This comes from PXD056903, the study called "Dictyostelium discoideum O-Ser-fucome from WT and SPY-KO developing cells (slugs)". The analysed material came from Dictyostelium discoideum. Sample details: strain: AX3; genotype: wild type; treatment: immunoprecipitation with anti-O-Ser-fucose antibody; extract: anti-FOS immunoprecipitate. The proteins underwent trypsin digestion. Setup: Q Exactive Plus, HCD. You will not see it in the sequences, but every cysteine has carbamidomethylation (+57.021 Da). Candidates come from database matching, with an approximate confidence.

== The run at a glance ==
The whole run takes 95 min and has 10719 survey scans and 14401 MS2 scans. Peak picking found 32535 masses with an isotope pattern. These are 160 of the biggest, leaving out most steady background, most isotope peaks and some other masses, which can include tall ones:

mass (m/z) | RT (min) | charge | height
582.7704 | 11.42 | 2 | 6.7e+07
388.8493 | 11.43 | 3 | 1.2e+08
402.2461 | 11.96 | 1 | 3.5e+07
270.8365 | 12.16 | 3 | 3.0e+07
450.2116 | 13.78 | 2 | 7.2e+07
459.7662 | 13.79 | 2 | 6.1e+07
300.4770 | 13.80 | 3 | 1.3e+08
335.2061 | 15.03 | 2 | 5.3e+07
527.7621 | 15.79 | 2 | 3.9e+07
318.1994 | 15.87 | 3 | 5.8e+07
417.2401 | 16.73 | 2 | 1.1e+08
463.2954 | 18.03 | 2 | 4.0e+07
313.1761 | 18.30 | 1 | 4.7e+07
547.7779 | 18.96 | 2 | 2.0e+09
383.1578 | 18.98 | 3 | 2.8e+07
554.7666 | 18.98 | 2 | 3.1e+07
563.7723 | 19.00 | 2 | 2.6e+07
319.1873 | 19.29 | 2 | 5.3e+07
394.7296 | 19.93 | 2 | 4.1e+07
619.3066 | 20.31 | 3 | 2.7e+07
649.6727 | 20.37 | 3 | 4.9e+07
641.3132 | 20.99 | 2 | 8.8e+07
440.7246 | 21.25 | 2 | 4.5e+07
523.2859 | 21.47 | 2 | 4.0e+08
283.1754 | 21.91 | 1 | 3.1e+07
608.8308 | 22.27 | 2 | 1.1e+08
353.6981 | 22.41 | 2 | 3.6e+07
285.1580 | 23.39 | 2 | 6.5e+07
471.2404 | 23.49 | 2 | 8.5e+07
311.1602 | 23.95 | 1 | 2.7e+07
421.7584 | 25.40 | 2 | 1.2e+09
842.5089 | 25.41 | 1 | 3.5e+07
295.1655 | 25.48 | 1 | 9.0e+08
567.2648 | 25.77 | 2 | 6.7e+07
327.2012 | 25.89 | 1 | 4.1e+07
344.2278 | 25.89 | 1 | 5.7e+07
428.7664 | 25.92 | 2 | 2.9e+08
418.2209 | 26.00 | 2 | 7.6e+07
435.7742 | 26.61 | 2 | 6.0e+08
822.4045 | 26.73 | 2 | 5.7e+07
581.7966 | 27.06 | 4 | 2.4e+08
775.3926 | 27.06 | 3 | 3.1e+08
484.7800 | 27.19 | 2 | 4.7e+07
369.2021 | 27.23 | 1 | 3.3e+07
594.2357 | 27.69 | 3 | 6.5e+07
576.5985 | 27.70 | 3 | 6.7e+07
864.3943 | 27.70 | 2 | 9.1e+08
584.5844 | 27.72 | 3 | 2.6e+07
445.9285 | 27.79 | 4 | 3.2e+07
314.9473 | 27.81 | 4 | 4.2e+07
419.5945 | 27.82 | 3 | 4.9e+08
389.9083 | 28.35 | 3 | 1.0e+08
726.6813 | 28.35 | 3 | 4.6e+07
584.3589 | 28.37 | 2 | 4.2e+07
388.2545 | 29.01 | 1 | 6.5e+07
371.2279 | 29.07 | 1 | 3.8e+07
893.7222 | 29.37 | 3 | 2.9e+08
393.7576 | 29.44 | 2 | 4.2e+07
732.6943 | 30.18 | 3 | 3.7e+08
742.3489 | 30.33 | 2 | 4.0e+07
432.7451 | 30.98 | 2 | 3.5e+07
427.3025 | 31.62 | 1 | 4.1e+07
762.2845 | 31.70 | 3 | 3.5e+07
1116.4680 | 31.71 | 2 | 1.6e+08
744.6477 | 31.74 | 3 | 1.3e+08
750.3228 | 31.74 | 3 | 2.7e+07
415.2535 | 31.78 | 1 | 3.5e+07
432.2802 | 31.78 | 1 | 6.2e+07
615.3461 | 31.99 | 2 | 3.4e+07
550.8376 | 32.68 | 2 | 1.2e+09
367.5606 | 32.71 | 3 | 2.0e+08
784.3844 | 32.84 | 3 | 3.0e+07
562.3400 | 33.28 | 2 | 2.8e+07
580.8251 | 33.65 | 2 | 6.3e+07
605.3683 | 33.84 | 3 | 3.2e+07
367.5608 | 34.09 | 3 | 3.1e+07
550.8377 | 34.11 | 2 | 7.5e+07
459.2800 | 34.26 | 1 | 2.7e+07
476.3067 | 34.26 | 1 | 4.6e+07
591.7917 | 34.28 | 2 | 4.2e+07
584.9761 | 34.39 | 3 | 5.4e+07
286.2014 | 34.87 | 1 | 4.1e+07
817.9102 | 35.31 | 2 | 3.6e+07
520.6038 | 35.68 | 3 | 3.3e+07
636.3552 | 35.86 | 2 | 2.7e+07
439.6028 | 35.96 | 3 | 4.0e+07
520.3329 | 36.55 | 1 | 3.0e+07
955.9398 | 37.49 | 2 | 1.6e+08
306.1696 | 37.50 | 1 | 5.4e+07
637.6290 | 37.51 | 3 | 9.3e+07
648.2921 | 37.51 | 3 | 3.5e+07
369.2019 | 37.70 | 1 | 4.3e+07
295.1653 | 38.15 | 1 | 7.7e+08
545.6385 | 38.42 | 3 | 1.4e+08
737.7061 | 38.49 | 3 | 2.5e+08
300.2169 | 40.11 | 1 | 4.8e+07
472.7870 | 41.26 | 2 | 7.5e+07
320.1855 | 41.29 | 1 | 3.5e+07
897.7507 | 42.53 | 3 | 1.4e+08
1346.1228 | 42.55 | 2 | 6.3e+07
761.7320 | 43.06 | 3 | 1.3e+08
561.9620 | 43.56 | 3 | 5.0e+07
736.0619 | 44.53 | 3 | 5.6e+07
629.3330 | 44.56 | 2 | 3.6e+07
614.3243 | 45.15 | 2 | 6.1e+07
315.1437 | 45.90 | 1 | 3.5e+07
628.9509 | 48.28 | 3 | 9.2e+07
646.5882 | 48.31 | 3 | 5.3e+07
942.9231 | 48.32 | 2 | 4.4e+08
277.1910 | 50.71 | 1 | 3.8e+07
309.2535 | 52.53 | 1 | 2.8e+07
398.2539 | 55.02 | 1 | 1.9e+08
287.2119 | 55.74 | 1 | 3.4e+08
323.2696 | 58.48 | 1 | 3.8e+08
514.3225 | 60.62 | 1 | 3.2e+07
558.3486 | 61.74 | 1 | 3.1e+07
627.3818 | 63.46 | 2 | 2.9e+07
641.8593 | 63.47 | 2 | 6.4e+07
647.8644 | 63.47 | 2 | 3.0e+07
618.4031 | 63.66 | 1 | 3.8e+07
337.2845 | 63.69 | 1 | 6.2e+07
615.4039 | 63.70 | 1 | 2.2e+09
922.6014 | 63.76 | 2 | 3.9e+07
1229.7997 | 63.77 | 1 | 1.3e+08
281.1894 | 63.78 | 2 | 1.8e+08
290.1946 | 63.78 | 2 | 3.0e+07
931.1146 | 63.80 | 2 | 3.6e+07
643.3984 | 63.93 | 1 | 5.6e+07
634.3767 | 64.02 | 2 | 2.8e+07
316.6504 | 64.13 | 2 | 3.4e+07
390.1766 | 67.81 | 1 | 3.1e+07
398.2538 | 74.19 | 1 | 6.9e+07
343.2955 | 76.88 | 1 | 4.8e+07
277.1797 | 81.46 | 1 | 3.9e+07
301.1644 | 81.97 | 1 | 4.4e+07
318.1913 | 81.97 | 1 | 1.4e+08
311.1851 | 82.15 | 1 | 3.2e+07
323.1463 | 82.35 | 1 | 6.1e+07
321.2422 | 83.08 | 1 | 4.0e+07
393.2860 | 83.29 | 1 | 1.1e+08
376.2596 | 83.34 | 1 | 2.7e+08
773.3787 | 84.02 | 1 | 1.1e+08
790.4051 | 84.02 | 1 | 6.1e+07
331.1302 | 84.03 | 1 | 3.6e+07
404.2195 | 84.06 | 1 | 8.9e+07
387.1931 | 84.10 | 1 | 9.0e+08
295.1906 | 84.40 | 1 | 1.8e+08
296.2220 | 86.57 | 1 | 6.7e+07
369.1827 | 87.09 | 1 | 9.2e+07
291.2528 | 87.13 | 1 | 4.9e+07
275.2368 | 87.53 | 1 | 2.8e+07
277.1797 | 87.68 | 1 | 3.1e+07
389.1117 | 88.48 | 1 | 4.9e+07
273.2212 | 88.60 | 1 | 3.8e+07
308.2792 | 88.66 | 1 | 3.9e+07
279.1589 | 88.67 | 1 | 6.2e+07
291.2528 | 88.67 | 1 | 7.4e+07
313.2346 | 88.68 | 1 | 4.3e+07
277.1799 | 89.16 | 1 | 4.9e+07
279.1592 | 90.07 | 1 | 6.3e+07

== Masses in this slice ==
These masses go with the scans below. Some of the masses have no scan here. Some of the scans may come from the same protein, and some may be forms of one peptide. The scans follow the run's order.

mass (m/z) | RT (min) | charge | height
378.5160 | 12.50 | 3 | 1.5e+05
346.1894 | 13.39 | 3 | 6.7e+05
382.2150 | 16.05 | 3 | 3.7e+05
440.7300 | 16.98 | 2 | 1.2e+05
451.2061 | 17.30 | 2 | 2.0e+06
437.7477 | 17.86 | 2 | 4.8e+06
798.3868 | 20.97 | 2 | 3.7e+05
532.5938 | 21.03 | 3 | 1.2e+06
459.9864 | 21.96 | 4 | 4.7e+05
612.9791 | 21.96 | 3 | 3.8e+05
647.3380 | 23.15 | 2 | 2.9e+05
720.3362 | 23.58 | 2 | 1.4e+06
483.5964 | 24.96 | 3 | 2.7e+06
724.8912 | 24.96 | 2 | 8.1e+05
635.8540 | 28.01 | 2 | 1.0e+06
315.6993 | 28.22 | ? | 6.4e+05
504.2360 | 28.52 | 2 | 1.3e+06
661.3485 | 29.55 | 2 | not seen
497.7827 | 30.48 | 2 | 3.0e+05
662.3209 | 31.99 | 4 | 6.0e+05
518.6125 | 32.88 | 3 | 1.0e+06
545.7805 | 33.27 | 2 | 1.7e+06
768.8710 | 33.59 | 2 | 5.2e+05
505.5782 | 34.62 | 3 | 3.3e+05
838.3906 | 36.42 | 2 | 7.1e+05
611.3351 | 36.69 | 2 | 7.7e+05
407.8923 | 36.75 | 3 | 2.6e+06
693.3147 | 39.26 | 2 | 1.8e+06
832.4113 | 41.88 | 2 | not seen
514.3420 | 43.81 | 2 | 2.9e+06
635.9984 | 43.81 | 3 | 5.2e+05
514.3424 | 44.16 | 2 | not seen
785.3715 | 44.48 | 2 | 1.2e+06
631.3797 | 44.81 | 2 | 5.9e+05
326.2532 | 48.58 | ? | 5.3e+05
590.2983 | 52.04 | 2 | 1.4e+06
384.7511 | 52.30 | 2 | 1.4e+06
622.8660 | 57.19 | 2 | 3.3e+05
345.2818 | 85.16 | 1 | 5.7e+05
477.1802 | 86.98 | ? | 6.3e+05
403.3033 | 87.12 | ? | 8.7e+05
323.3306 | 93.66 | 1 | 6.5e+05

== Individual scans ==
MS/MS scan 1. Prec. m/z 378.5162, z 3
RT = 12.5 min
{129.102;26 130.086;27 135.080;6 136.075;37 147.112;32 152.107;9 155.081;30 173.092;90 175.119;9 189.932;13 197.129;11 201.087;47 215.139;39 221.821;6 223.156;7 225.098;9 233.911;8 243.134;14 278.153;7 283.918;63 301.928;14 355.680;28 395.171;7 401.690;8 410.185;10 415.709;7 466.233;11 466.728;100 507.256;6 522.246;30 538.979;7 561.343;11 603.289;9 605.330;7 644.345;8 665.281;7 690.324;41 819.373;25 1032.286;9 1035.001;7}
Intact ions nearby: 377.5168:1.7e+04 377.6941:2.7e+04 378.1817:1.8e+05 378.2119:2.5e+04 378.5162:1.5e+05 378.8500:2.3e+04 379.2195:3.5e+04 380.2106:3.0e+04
Marked peaks:
y1-H2O 129.102
y1-NH3 130.086
y1 147.112
a2 173.092
b2 201.087
EI-CO internal 215.139
SH internal 225.098
EI internal 243.134
y2 278.153
y7(2+) 410.185
y4 466.233
y8(2+) 466.728
y9-H2O(2+) 522.246
y5 603.289
y6 690.324
y7 819.373
Peptide: AEIESHSTMK picked at isotope +1, probability 99%

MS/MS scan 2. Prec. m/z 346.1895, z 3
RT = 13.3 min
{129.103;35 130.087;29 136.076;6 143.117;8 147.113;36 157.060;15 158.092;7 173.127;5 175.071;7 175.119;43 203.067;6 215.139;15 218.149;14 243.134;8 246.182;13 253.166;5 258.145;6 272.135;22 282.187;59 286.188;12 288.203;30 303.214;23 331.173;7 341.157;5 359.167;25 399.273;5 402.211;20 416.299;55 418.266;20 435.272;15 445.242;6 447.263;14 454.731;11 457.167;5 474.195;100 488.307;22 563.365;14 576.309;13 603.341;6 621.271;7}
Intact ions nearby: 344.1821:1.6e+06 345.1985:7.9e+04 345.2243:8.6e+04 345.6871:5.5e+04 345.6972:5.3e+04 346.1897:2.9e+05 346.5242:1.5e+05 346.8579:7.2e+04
Marked peaks:
y1-H2O 129.103
y1-NH3 130.087
y1 147.113
DS-CO internal 175.071
DS internal 203.067
b2 272.135
y4(2+) 282.187
y2-NH3 286.188
y2 303.214
a3 331.173
b3-H2O 341.157
b3 359.167
y3-NH3 399.273
y3 416.299
b4-NH3 457.167
b4 474.195
y4 563.365
Peptide: RDSDFIRK, probability 99%

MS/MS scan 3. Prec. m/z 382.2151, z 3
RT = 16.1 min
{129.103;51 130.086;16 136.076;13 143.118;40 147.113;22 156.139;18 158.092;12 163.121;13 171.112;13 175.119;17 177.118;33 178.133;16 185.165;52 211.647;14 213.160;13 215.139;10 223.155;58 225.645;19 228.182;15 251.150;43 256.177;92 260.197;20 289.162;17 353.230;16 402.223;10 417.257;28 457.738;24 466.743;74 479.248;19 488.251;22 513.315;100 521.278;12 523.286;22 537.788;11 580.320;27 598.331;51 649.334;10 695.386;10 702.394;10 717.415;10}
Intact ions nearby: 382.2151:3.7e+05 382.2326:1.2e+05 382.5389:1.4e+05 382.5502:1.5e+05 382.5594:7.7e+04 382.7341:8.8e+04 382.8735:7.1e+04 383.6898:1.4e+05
Marked peaks:
y1-NH3 158.092
y1 175.119
a2 185.165
b2 213.160
y3 289.162
y8(2+) 402.223
y4 417.257
y9-H2O(2+) 457.738
y9(2+) 466.743
y10(2+) 523.286
y7 702.394
Peptide: VIETDAVKGGR, probability 99%

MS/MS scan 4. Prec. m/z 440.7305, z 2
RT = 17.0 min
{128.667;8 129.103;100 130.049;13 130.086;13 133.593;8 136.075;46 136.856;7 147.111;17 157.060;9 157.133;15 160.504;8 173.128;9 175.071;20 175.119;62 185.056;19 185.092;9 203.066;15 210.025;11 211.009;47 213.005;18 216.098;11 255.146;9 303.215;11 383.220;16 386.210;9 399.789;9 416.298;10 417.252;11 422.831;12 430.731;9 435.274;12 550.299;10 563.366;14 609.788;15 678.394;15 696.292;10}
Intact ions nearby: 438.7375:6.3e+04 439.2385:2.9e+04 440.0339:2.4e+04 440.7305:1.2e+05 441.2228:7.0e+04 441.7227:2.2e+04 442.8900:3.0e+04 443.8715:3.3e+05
Against scan 2, this peptide measures about 156.10 Da lighter. Shared peaks include that scan's y1, y2, y3 and y4. Shifted by that mass: scan 2's b3 to 203.066 (b2 here).
Marked peaks:
y1-H2O 129.103
y1-NH3 130.086
y1 147.111
a2 175.071
b2-H2O 185.056
b2 203.066
y2 303.215
y6(2+) 383.220
y3 416.298
y4 563.366
y5 678.394
Peptide: DSDFIRK, probability 98%

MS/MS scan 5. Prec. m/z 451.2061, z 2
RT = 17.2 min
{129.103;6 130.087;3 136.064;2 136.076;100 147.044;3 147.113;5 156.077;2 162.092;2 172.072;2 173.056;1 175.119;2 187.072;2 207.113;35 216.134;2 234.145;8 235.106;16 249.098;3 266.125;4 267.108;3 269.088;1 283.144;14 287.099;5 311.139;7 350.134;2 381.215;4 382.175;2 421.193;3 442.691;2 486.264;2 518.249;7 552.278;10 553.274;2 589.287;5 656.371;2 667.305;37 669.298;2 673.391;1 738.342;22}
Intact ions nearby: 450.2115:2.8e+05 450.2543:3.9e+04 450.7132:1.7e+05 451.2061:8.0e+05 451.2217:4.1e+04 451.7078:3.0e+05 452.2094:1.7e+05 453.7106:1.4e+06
Marked peaks:
y1-H2O 129.103
y1-NH3 130.087
Imm-Y 136.076
y1 147.113
GN internal 172.072
DG internal 173.056
AD internal 187.072
a2 207.113
y2-H2O 216.134
y2 234.145
b2 235.106
DGN internal 287.099
b3 350.134
y3 381.215
p-NH3(2+) 442.691
y5 552.278
y6 667.305
y7 738.342
Peptide: YADGNFSK, probability 99%

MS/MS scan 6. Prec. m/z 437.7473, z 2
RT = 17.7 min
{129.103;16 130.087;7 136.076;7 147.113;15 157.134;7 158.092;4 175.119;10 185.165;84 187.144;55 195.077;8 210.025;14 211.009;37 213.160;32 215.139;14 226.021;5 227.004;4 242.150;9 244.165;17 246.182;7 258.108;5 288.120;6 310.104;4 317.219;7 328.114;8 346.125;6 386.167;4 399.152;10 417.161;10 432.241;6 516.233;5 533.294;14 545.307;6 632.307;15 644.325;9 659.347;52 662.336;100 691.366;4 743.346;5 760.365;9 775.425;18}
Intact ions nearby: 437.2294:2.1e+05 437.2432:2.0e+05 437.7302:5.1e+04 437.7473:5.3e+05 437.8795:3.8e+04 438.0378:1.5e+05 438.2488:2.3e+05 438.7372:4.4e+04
Marked peaks:
y1-H2O 129.103
y1-NH3 130.087
y1 147.113
a2 185.165
b2 213.160
y2 246.182
TDA internal 288.120
y3 317.219
ETD-H2O internal 328.114
ETD internal 346.125
ETDA internal 417.161
y5 533.294
y6-H2O 644.325
y6 662.336
y7 775.425
Peptide: VIETDAVK, probability 99%

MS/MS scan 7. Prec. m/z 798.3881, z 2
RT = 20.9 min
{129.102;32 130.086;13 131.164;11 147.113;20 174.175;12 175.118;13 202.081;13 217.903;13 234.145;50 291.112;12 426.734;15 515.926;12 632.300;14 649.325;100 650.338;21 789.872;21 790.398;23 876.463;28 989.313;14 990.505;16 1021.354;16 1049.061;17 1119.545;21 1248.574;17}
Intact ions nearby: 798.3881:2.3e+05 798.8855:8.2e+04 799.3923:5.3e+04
Marked peaks:
y1-H2O 129.102
y1-NH3 130.086
y1 147.113
NS internal 202.081
y2 234.145
b5-NH3 632.300
b5 649.325
p-NH3(2+) 789.872
b7 876.463
b8 990.505
b9 1119.545
b10 1248.574
Peptide: RLYTDLNNEENSK, probability 99%

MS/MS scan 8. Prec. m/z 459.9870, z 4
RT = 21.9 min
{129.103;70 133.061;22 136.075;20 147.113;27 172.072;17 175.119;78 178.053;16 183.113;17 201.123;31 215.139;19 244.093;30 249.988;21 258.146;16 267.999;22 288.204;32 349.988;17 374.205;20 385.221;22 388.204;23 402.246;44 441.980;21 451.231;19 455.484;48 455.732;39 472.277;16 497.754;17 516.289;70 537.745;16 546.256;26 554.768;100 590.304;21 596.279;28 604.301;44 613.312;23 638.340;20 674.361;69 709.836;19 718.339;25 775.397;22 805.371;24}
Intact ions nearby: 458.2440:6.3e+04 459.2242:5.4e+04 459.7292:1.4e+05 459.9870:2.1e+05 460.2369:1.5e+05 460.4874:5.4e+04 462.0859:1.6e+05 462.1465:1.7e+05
Marked peaks:
b2 172.072
y1 175.119
y2 288.204
y3-NH3 385.221
b7(2+) 388.204
y3 402.246
p-H2O(4+) 455.484
p-NH3(4+) 455.732
y5 516.289
b10-NH3(2+) 546.256
b10(2+) 554.768
b11(2+) 604.301
y6-NH3 613.312
b6 638.340
b14-NH3(2+) 709.836
b14(2+) 718.339
b7 775.397
Peptide: NGVRPNHFADVNGGNIR, probability 99%

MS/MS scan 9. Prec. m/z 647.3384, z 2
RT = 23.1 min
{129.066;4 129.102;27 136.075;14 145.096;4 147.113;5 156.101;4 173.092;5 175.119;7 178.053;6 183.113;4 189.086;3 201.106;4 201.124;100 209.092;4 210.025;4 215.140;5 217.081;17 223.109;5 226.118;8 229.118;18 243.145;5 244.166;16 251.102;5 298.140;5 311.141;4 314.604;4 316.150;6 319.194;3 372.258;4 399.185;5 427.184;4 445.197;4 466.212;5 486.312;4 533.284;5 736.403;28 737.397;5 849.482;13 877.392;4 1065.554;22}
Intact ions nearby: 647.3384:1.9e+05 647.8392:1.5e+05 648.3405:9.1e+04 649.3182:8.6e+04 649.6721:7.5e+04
Marked peaks:
y1-H2O 129.102
Imm-Y 136.075
y1 147.113
SE-CO internal 189.086
a2 201.124
SE internal 217.081
SY-CO internal 223.109
b2 229.118
NK internal 243.145
y2 244.166
SY internal 251.102
b3-H2O 298.140
b3 316.150
y3 372.258
b4-H2O 427.184
b4 445.197
y9(2+) 533.284
y6 736.403
y7 849.482
y9 1065.554
Peptide: DISEISYNKPK, probability 99%

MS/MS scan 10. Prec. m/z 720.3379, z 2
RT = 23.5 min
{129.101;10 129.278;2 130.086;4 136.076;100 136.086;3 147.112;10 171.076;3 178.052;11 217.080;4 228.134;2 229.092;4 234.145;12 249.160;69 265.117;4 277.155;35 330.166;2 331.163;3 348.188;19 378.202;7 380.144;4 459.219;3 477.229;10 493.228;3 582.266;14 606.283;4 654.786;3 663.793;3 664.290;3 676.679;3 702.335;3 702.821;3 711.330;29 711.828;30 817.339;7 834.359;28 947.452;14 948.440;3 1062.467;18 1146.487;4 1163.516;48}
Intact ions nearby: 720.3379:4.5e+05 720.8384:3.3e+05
Compared with scan 7, this peptide measures about 156.10 Da lighter. The peaks in common include that scan's y1 and y2. Moved by the same mass: that scan's b5 to 493.228 (b4 here).
Marked peaks:
y1-H2O 129.101
y1-NH3 130.086
Imm-Y 136.076
y1 147.112
TD internal 217.080
LN internal 228.134
NN internal 229.092
y2 234.145
a2 249.160
YT internal 265.117
b2 277.155
TDL internal 330.166
y3-NH3 331.163
y3 348.188
b3 378.202
YTD internal 380.144
y4-H2O 459.219
y4 477.229
b4 493.228
y10(2+) 582.266
y11-H2O(2+) 654.786
y11(2+) 663.793
y11(2+) isotope 664.290
p-H2O(2+) 711.330
p-NH3(2+) 711.828
y7-NH3 817.339
y7 834.359
y9 1062.467
y10-NH3 1146.487
y10 1163.516
Peptide: LYTDLNNEENSK, probability 99%

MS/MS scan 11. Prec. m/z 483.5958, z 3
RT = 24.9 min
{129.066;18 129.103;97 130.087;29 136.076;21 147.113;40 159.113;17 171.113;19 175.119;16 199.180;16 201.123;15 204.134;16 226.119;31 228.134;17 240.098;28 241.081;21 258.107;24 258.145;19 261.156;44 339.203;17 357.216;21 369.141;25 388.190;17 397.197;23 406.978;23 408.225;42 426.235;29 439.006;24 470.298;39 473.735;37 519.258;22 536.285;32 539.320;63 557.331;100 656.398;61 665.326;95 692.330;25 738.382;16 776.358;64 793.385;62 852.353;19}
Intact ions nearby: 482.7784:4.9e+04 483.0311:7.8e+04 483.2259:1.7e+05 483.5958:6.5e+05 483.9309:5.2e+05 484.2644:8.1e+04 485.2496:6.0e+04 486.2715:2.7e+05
Marked peaks:
y1-H2O 129.103
y1-NH3 130.087
y1 147.113
IS internal 201.123
VQ internal 228.134
QE-H2O internal 240.098
QE internal 258.107
b2 258.145
y2 261.156
b3-H2O 339.203
b3 357.216
y6-H2O(2+) 388.190
y6(2+) 397.197
y3 408.225
b4 470.298
y4-NH3 519.258
y4 536.285
b5-H2O 539.320
b5 557.331
b6 656.398
y5 665.326
y6-NH3 776.358
y6 793.385
Peptide: KEVISVQEQFNK, probability 99%

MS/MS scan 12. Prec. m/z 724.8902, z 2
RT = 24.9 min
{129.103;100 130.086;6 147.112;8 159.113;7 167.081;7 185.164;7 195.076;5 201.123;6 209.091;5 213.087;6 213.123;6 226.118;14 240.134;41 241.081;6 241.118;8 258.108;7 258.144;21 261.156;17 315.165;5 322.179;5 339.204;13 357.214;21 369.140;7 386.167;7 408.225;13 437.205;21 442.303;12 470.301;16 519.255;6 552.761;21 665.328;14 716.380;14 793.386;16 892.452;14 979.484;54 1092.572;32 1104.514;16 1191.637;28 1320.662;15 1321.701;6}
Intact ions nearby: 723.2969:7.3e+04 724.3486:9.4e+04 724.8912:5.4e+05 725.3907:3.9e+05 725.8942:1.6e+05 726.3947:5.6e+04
Same neutral mass as scan 11, in a different charge state and at about the same time. Shared peaks include that scan's b2, b3, b4, y1, y2, y3, y5 and y6.
Marked peaks:
y1-H2O 129.103
y1-NH3 130.086
y1 147.112
IS internal 201.123
b2-H2O 240.134
b2-NH3 241.118
QE internal 258.108
b2 258.144
y2 261.156
SVQ internal 315.165
b3-H2O 339.204
b3 357.214
QEQ internal 386.167
y3 408.225
a4 442.303
b4 470.301
y4-NH3 519.255
y5 665.328
p-NH3(2+) 716.380
y6 793.386
y7 892.452
y8 979.484
y9 1092.572
y10 1191.637
y11 1320.662
Peptide: KEVISVQEQFNK, probability 99%

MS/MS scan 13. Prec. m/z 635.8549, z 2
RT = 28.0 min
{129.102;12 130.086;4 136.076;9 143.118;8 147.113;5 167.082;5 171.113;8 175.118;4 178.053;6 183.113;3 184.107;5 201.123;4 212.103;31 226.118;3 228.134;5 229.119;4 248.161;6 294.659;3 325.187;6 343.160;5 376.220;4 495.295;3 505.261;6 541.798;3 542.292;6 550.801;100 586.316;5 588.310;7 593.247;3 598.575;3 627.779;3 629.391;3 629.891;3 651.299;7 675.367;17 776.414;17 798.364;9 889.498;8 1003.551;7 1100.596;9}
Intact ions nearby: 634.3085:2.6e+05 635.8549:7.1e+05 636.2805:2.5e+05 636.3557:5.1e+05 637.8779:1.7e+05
Marked peaks:
y1-H2O 129.102
y1-NH3 130.086
a2 143.118
y1 147.113
b2 171.113
PN-CO internal 184.107
PN internal 212.103
NL internal 228.134
y2 248.161
PNL internal 325.187
y3 376.220
b5 495.295
y4 505.261
y10-H2O(2+) 541.798
y10-NH3(2+) 542.292
y10(2+) 550.801
y11(2+) 586.316
y6 675.367
y7 776.414
y8 889.498
y9 1003.551
y10 1100.596
Peptide: VAPNLTGIEQTK, probability 99%

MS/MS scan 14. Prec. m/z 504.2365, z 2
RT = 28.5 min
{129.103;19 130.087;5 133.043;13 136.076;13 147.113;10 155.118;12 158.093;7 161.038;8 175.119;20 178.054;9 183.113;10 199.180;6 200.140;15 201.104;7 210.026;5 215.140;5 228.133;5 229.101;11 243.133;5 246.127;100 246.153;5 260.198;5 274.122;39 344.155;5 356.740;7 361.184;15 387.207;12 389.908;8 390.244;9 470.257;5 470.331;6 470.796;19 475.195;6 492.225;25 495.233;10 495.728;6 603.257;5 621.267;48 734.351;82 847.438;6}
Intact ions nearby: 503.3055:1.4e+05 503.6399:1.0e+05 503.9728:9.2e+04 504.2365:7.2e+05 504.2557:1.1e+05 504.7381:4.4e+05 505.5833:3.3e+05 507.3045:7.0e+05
Marked peaks:
a1 133.043
y1-NH3 158.093
y1 175.119
IE-CO internal 215.140
IE internal 243.133
a2 246.127
b2 274.122
y3-NH3 344.155
y3 361.184
b3 387.207
y4-NH3 475.195
y4 492.225
p-H2O(2+) 495.233
p-NH3(2+) 495.728
y5-H2O 603.257
y5 621.267
y6 734.351
y7 847.438
Peptide: CLIEMGER, probability 99%

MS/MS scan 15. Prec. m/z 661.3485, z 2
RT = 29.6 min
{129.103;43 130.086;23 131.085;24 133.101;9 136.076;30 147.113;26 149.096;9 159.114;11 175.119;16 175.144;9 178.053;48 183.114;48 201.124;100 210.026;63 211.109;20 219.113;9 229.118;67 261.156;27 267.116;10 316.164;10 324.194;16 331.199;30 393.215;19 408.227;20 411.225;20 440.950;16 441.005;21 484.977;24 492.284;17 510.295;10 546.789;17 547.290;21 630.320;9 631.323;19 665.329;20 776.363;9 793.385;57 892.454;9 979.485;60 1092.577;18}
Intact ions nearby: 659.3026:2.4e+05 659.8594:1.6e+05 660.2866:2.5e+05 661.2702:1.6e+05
Marked peaks:
y1-H2O 129.103
y1-NH3 130.086
y1 147.113
a2 201.124
b2-H2O 211.109
b2 229.118
y2 261.156
b3-H2O 324.194
y3 408.227
b4-H2O 411.225
b5-H2O 510.295
y9(2+) 546.789
y9(2+) isotope 547.290
y5 665.329
y6-NH3 776.363
y6 793.385
y7 892.454
y8 979.485
y9 1092.577
Peptide: EVISVQEQFNK picked at isotope +1, probability 90%

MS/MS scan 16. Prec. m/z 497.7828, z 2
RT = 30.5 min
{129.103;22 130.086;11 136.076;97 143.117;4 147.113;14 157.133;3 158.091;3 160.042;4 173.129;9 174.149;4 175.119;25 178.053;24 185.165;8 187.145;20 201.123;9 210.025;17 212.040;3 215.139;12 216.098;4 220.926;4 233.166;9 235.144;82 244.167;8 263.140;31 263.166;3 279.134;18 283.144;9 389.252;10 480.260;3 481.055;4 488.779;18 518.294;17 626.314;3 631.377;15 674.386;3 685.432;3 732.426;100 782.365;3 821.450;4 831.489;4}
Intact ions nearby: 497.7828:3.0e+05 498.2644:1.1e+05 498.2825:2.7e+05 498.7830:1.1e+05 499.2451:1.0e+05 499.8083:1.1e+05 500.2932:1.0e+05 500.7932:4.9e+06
Marked peaks:
Imm-Y 136.076
y1-NH3 158.091
VT-CO internal 173.129
y1 175.119
TL-CO internal 187.145
VT internal 201.123
TL internal 215.139
a2 235.144
b2 263.140
y3 389.252
p-H2O(2+) 488.779
y4 518.294
y5 631.377
y6 732.426
y7 831.489
Peptide: YVTLETIR, probability 99%

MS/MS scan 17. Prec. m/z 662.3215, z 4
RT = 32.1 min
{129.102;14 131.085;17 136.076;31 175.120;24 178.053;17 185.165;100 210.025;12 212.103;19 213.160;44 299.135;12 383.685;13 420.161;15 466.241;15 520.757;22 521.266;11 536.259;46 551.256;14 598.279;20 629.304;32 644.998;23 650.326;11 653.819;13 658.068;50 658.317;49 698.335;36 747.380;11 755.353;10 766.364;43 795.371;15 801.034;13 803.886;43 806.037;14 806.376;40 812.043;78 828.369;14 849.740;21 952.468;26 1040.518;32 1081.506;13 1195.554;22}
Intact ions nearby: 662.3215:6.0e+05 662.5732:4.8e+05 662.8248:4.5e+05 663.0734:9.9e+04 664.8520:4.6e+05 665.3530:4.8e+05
Marked peaks:
Imm-Y 136.076
y1 175.120
a2 185.165
NP internal 212.103
b2 213.160
PNS internal 299.135
y5(2+) 383.685
y3 466.241
b9(2+) 520.757
y13(3+) 536.259
y9(2+) 598.279
y4 629.304
b6 650.326
p-NH3(4+) 658.068
p-NH3(4+) isotope 658.317
y11(2+) 698.335
y12(2+) 755.353
y5 766.364
y13-NH3(2+) 795.371
y13(2+) 803.886
y20(3+) 812.043
y21(3+) 849.740
y7 952.468
b9 1040.518
y8 1081.506
y9 1195.554
Peptide: VLENGHLYNPNSLNESVHYYQR, probability 99%

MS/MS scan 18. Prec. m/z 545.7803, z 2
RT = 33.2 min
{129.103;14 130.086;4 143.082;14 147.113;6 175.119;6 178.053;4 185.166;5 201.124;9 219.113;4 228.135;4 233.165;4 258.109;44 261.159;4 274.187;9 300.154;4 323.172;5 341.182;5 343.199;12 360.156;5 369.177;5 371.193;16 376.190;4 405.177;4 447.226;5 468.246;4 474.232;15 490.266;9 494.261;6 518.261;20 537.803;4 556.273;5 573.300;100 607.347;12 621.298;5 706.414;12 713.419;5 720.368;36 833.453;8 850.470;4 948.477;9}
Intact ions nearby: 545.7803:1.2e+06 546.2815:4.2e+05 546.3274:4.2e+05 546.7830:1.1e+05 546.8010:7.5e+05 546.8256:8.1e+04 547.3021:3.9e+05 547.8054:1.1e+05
Marked peaks:
b2 143.082
LF-CO internal 233.165
b3 258.109
LF internal 261.159
y2 274.187
ADL internal 300.154
a4 343.199
b4 371.193
DLF internal 376.190
ADLF internal 447.226
a5 490.266
b5 518.261
y5-NH3 556.273
y5 573.300
y6 720.368
y7 833.453
y8 948.477
Peptide: AADLFPSDRV, probability 99%

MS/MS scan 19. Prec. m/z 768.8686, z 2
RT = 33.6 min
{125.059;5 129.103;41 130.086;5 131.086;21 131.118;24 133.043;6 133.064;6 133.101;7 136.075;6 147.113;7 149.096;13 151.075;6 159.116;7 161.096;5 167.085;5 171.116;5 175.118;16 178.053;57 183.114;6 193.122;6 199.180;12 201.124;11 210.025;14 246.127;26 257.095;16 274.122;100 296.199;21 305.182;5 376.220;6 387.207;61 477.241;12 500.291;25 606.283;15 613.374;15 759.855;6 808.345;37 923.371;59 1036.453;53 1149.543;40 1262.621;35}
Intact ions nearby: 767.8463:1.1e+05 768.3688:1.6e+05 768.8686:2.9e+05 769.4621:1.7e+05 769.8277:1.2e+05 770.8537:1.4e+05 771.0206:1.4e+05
Marked peaks:
Imm-C(cam) 133.043
y1 175.118
a2 246.127
b2 274.122
b3 387.207
y4 477.241
b4 500.291
y5 606.283
b5 613.374
p-NH3(2+) 759.855
y7 808.345
y8 923.371
y9 1036.453
y10 1149.543
y11 1262.621
Peptide: ICIIIDSDESTNR picked at isotope +1, probability 90%

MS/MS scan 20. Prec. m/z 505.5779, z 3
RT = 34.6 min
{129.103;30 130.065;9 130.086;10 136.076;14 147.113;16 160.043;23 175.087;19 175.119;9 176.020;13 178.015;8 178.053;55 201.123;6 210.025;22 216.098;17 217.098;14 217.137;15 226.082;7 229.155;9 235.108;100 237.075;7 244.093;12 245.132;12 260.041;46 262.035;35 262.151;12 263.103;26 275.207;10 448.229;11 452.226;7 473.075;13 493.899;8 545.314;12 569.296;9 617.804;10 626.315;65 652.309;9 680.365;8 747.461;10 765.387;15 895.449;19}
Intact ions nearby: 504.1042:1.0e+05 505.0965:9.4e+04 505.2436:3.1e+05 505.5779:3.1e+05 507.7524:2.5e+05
Marked peaks:
y1-H2O 129.103
y1-NH3 130.086
y1 147.113
a2 235.108
b2 263.103
y2 275.207
y7(2+) 448.229
y9(2+) 569.296
y10-NH3(2+) 617.804
y10(2+) 626.315
y5 680.365
y7 895.449
Peptide: DFNEISQEFEKK picked at isotope +1, probability 99%

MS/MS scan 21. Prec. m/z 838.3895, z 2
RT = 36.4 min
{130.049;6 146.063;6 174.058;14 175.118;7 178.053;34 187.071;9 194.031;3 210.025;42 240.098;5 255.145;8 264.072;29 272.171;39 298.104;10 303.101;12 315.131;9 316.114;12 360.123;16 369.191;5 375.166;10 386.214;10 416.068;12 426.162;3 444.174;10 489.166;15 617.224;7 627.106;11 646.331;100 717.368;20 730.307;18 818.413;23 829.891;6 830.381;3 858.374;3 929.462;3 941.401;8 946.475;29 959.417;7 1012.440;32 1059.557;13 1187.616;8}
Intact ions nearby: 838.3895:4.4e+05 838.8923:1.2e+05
Marked peaks:
a1 146.063
b1 174.058
y1 175.118
EG internal 187.071
y2-NH3 255.145
y2 272.171
EGE-H2O internal 298.104
b2 303.101
GEQ internal 315.131
EGE internal 316.114
b3 360.123
y3-NH3 369.191
PYN internal 375.166
y3 386.214
EGEQ internal 444.174
b4 489.166
b5 617.224
y5 646.331
y6 717.368
b6 730.307
y7 818.413
b7 858.374
b8-H2O 941.401
y8 946.475
b8 959.417
b9-H2O 1012.440
y9 1059.557
y10 1187.616
Peptide: [Acetyl]-MEGEQLQTAPYNPR, probability 99%

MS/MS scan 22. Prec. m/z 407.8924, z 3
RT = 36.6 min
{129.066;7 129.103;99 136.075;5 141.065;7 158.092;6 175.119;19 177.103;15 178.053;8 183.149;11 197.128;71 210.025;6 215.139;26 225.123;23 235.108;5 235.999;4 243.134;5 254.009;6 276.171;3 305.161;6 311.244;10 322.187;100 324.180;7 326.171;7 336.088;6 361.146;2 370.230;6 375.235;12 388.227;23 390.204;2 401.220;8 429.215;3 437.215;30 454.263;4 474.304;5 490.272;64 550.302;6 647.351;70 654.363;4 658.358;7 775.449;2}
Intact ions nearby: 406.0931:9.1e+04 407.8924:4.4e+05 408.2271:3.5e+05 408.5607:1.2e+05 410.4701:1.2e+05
Marked peaks:
y1-NH3 158.092
y1 175.119
a2 215.139
b2-H2O 225.123
b2 243.134
FK internal 276.171
y2-NH3 305.161
y2 322.187
y5(2+) 324.180
PID internal 326.171
y6(2+) 388.227
b4-H2O 429.215
y3 437.215
KPID internal 454.263
y8(2+) 490.272
y4 550.302
y5 647.351
b6-H2O 654.363
y6 775.449
Peptide: ELGFKPIDFR, probability 99%

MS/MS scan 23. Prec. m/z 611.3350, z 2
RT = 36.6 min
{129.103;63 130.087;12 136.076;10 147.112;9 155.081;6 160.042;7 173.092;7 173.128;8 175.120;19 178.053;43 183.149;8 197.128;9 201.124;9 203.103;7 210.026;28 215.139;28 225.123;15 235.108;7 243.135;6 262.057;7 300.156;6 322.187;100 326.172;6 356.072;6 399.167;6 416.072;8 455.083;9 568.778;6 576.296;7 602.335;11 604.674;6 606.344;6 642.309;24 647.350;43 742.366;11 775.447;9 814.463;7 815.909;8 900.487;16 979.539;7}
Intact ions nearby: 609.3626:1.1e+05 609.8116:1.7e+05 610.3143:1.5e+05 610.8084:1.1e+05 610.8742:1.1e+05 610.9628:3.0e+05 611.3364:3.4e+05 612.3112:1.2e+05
The same neutral mass as scan 22, at another charge and at about the same time. The peaks in common include scan 22's b2, y1, y2, y5 and y6.
Marked peaks:
y1 175.120
a2 215.139
b2-H2O 225.123
b2 243.135
b3 300.156
y2 322.187
PID internal 326.172
p-H2O(2+) 602.335
y5 647.350
y6 775.447
b8 900.487
y8 979.539
Peptide: ELGFKPIDFR, probability 99%

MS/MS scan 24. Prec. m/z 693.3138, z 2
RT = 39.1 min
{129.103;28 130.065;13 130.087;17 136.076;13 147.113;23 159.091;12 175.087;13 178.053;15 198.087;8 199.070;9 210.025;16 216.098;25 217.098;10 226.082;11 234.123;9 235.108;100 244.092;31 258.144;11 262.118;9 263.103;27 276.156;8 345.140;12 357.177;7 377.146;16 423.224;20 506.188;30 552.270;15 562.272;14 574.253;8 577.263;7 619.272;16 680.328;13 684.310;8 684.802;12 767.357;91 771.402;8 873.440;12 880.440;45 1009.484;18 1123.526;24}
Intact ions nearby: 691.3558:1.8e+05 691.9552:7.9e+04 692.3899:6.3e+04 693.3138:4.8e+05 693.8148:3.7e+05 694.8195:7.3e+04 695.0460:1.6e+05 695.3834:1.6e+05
Marked peaks:
y1-H2O 129.103
y1-NH3 130.087
y1 147.113
SQ-H2O internal 198.087
SQ internal 216.098
NE-H2O internal 226.082
FN-CO internal 234.123
a2 235.108
NE internal 244.092
y2-H2O 258.144
FN internal 262.118
b2 263.103
y2 276.156
SQE internal 345.140
NEI internal 357.177
b3 377.146
y3 423.224
b4 506.188
y4 552.270
y9(2+) 562.272
b5 619.272
y5 680.328
p-H2O(2+) 684.310
p-NH3(2+) 684.802
y6 767.357
y7 880.440
y8 1009.484
y9 1123.526
Peptide: DFNEISQEFEK, probability 99%

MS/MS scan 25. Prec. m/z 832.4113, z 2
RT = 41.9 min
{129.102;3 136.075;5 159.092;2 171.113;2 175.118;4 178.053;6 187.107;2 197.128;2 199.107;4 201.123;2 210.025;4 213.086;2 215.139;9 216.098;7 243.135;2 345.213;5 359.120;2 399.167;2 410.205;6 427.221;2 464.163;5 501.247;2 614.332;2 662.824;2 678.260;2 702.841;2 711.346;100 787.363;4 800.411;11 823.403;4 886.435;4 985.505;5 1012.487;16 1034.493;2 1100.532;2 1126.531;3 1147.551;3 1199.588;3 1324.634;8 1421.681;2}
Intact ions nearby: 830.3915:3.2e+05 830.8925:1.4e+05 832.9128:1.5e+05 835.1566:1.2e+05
Marked peaks:
Imm-Y 136.075
Imm-W 159.092
PT-CO internal 171.113
y1 175.118
PT internal 199.107
PD internal 213.086
a2 215.139
TN internal 216.098
b2 243.135
PDW internal 399.167
PPTN internal 410.205
y3 501.247
y4 614.332
y10(2+) 662.824
y11-NH3(2+) 702.841
y11(2+) 711.346
y5 800.411
p-H2O(2+) 823.403
y7 1012.487
y8 1126.531
y10 1324.634
y11 1421.681
Peptide: ELPPTNPDWIYYR, probability 99%

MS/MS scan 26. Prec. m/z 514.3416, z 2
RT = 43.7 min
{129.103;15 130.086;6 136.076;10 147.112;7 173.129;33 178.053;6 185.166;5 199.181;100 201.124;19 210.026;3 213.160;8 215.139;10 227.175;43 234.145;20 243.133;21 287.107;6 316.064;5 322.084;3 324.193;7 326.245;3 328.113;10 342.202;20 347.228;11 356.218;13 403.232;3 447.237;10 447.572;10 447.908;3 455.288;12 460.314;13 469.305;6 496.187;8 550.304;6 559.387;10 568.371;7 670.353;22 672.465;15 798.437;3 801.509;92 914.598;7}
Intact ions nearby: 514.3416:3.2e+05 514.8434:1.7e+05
Marked peaks:
y1-H2O 129.103
y1-NH3 130.086
y1 147.112
IS-CO internal 173.129
LV-CO internal 185.166
a2 199.181
IS internal 201.124
LV internal 213.160
IE-CO internal 215.139
b2 227.175
y2 234.145
IE internal 243.133
ELV-H2O internal 324.193
LVL internal 326.245
ELV internal 342.202
y3 347.228
b3 356.218
IELV internal 455.288
y4 460.314
b4 469.305
y5 559.387
b5 568.371
y6 672.465
y7 801.509
y8 914.598
Peptide: LIELVLISK, probability 99%

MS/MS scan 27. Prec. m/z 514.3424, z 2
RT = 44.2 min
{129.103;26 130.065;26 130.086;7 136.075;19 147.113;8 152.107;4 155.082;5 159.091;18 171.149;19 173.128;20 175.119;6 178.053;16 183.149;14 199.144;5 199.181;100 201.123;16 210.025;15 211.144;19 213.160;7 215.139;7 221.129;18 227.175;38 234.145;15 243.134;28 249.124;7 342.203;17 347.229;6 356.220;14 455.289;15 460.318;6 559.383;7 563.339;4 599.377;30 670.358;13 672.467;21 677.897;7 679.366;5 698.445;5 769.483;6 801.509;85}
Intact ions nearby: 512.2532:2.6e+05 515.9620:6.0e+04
Same precursor as scan 26. The peaks in common include that scan's b3, y1, y2, y3, y4, y5, y6 and y7.
Marked peaks:
y1-H2O 129.103
y1-NH3 130.086
y1 147.113
IS-CO internal 173.128
a2 199.181
IS internal 201.123
LV internal 213.160
IE-CO internal 215.139
b2 227.175
y2 234.145
IE internal 243.134
ELV internal 342.203
y3 347.229
b3 356.220
IELV internal 455.289
y4 460.318
y5 559.383
y6 672.467
y7 801.509
Peptide: LIELVLISK, probability 99%

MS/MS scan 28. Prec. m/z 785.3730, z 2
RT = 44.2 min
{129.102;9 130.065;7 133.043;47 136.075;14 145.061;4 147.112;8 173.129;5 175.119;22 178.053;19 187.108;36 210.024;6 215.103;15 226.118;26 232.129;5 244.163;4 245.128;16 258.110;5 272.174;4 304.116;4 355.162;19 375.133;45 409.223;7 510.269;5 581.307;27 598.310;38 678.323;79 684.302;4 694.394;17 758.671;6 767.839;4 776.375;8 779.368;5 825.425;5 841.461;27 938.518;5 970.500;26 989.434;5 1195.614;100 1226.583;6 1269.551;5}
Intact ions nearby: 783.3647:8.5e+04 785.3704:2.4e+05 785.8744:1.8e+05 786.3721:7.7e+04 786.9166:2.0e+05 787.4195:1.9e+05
Marked peaks:
Imm-C(cam) 133.043
Imm-Y 136.075
y1 175.119
a2 187.108
b2 215.103
PQ internal 226.118
QE internal 258.110
PQE internal 355.162
b3 375.133
y3 409.223
y4 510.269
y5 581.307
y10(2+) 598.310
y11(2+) 678.323
y6 694.394
p-H2O(2+) 776.375
y7 841.461
y8 970.500
b8 989.434
y10 1195.614
Peptide: DVCPQEFIATYAR, probability 99%

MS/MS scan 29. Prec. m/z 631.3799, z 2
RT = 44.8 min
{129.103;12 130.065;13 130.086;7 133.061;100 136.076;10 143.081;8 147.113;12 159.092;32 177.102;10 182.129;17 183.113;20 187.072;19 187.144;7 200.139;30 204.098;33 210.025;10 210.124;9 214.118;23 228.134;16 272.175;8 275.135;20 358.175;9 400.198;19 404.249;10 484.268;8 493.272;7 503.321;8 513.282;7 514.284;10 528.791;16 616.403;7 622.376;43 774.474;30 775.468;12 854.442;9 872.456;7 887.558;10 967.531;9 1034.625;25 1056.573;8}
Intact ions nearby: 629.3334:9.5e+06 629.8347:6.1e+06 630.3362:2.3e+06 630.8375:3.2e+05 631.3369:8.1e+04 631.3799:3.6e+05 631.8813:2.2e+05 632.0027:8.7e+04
Marked peaks:
y1-H2O 129.103
y1-NH3 130.086
y1 147.113
a2 200.139
b2-H2O 210.124
b2 228.134
b3-NH3 358.175
y4 404.249
y5 503.321
y6 616.403
p-H2O(2+) 622.376
y8 774.474
y9 887.558
y10 1034.625
Peptide: QVFLGTIVSGLK, probability 99%

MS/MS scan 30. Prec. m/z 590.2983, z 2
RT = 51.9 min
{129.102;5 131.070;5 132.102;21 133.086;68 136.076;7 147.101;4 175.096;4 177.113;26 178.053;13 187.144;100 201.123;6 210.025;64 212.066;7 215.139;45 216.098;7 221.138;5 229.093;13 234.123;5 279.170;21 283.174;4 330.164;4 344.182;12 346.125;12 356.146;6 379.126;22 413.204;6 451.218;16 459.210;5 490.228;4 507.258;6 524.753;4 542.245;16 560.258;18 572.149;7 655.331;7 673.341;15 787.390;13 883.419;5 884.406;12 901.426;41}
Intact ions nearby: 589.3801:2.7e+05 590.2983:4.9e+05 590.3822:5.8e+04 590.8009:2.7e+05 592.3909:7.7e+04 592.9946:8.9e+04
Marked peaks:
y1 132.102
a2 187.144
b2 215.139
NN internal 229.093
y2 279.170
TDI internal 330.164
b3 344.182
ETD internal 346.125
LETD internal 459.210
y4-NH3 490.228
y4 507.258
b5-H2O 542.245
b5 560.258
b6-H2O 655.331
b6 673.341
b7 787.390
b8-H2O 883.419
b8-NH3 884.406
b8 901.426
Peptide: TLETDINNFL, probability 99%

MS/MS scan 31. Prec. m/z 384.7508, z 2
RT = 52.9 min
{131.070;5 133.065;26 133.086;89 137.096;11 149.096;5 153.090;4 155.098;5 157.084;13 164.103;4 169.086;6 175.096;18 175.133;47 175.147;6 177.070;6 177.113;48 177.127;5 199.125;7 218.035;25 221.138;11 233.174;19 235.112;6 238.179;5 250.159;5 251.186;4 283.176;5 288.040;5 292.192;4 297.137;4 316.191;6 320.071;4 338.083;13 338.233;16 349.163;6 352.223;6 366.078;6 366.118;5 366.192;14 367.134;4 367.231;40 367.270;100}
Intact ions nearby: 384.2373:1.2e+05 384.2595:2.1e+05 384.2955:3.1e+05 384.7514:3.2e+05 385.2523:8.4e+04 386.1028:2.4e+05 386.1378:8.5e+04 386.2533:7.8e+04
Marked peaks: -
Peptide: no reliable match

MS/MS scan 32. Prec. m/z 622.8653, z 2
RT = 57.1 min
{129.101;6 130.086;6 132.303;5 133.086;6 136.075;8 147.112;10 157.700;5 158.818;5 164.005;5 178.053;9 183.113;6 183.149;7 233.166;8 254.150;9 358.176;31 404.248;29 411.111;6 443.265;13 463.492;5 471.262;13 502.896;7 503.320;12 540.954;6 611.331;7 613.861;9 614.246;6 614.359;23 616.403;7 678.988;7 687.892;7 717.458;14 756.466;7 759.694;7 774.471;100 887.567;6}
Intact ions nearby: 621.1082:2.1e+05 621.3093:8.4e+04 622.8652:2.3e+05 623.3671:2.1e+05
Against scan 29, the neutral mass is about 17.03 Da lighter. Recurring here: scan 29's y1, y4, y5, y6, y8 and y9.
Marked peaks:
y1-H2O 129.101
y1-NH3 130.086
y1 147.112
a2 183.113
b3 358.176
y4 404.248
a4 443.265
b4 471.262
y5 503.320
b6-H2O 611.331
p-H2O(2+) 613.861
p-NH3(2+) 614.359
y6 616.403
y7 717.458
y8-H2O 756.466
y8 774.471
y9 887.567
Peptide: [Gln->pyro-Glu]-QVFLGTIVSGLK, probability 99%

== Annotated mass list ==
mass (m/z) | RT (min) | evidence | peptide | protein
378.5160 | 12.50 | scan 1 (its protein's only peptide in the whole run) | AEIESHSTMK picked at isotope +1 | DDB_G0287633 (rests on one peptide)
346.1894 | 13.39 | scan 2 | RDSDFIRK | B box-type domain-containing protein (Q54RD1)
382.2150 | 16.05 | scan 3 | VIETDAVKGGR | rps19
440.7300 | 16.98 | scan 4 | DSDFIRK | B box-type domain-containing protein (Q54RD1)
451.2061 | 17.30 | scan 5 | YADGNFSK | B box-type domain-containing protein (Q54RD1)
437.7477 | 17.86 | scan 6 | VIETDAVK | rps19
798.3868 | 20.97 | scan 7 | RLYTDLNNEENSK | B box-type domain-containing protein (Q54RD1)
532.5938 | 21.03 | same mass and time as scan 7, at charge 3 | RLYTDLNNEENSK | B box-type domain-containing protein (Q54RD1)
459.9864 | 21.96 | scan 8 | NGVRPNHFADVNGGNIR | rps19
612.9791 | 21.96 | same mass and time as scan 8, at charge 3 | NGVRPNHFADVNGGNIR | rps19
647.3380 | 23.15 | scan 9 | DISEISYNKPK | arpD
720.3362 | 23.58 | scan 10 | LYTDLNNEENSK | B box-type domain-containing protein (Q54RD1)
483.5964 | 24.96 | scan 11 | KEVISVQEQFNK | B box-type domain-containing protein (Q54RD1)
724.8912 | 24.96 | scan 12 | KEVISVQEQFNK | B box-type domain-containing protein (Q54RD1)
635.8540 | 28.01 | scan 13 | VAPNLTGIEQTK | abpB
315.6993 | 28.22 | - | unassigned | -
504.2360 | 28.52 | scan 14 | CLIEMGER | B box-type domain-containing protein (Q54RD1)
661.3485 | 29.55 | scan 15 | EVISVQEQFNK picked at isotope +1 | B box-type domain-containing protein (Q54RD1)
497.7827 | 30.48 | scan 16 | YVTLETIR | arpD
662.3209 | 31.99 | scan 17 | VLENGHLYNPNSLNESVHYYQR | B box-type domain-containing protein (Q54RD1)
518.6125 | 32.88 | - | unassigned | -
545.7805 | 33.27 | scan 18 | AADLFPSDRV | DDB_G0284693
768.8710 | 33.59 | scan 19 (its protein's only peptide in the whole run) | ICIIIDSDESTNR picked at isotope +1 | Uncharacterized protein (Q54XK3) (rests on one peptide)
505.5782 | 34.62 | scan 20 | DFNEISQEFEKK picked at isotope +1 | B box-type domain-containing protein (Q54RD1)
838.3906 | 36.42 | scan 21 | [Acetyl]-MEGEQLQTAPYNPR | DDB_G0284693
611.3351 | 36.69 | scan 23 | ELGFKPIDFR | B box-type domain-containing protein (Q54RD1)
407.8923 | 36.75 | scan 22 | ELGFKPIDFR | B box-type domain-containing protein (Q54RD1)
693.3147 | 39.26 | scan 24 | DFNEISQEFEK | B box-type domain-containing protein (Q54RD1)
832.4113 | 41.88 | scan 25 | ELPPTNPDWIYYR | rps19
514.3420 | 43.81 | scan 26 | LIELVLISK | B box-type domain-containing protein (Q54RD1)
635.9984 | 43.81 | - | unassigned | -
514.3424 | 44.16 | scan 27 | LIELVLISK | B box-type domain-containing protein (Q54RD1)
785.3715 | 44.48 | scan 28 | DVCPQEFIATYAR | rps19
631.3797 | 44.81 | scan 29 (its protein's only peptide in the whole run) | QVFLGTIVSGLK | Uncharacterized protein (Q54XK3) (rests on one peptide)
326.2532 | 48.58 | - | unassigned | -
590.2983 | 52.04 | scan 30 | TLETDINNFL | B box-type domain-containing protein (Q54RD1)
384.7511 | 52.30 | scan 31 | unassigned | -
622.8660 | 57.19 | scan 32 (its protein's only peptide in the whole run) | [Gln->pyro-Glu]-QVFLGTIVSGLK | Uncharacterized protein (Q54XK3) (rests on one peptide)
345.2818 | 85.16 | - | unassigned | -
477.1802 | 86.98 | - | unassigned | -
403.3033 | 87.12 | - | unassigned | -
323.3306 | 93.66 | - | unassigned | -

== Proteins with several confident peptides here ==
- Scans 2, 4, 5, 7, 10, 11, 12, 14, 15, 17, 20, 22, 23, 24, 26, 27 and 30: 14 peptides of B box-type domain-containing protein (DDB_G0283255, Q54RD1). These scans cover residues 430-442, 447-466, 469-488, 498-546 and 561-570 of its 570 residues.
- Scans 3, 6, 8, 25 and 28: 5 peptides of Small ribosomal subunit protein eS19 (rps19, Q54X51). These scans cover residues 10-22, 46-58, 87-103 and 114-124 of its 148 residues.
- Scans 9 and 16: 2 peptides of Actin-like protein 6A (arpD, Q54UQ7). These scans cover residues 249-256 and 382-392 of its 440 residues.
- Scans 18 and 21: 2 peptides of Probable cytochrome c oxidase subunit 6B (DDB_G0284693, Q54P95). These scans cover residues 1-14 and 69-78 of its 78 residues.
- Scans 19, 29 and 32: 2 peptides of Uncharacterized protein (DDB_G0278883, Q54XK3). These scans cover residues 80-92 and 197-208 of its 224 residues.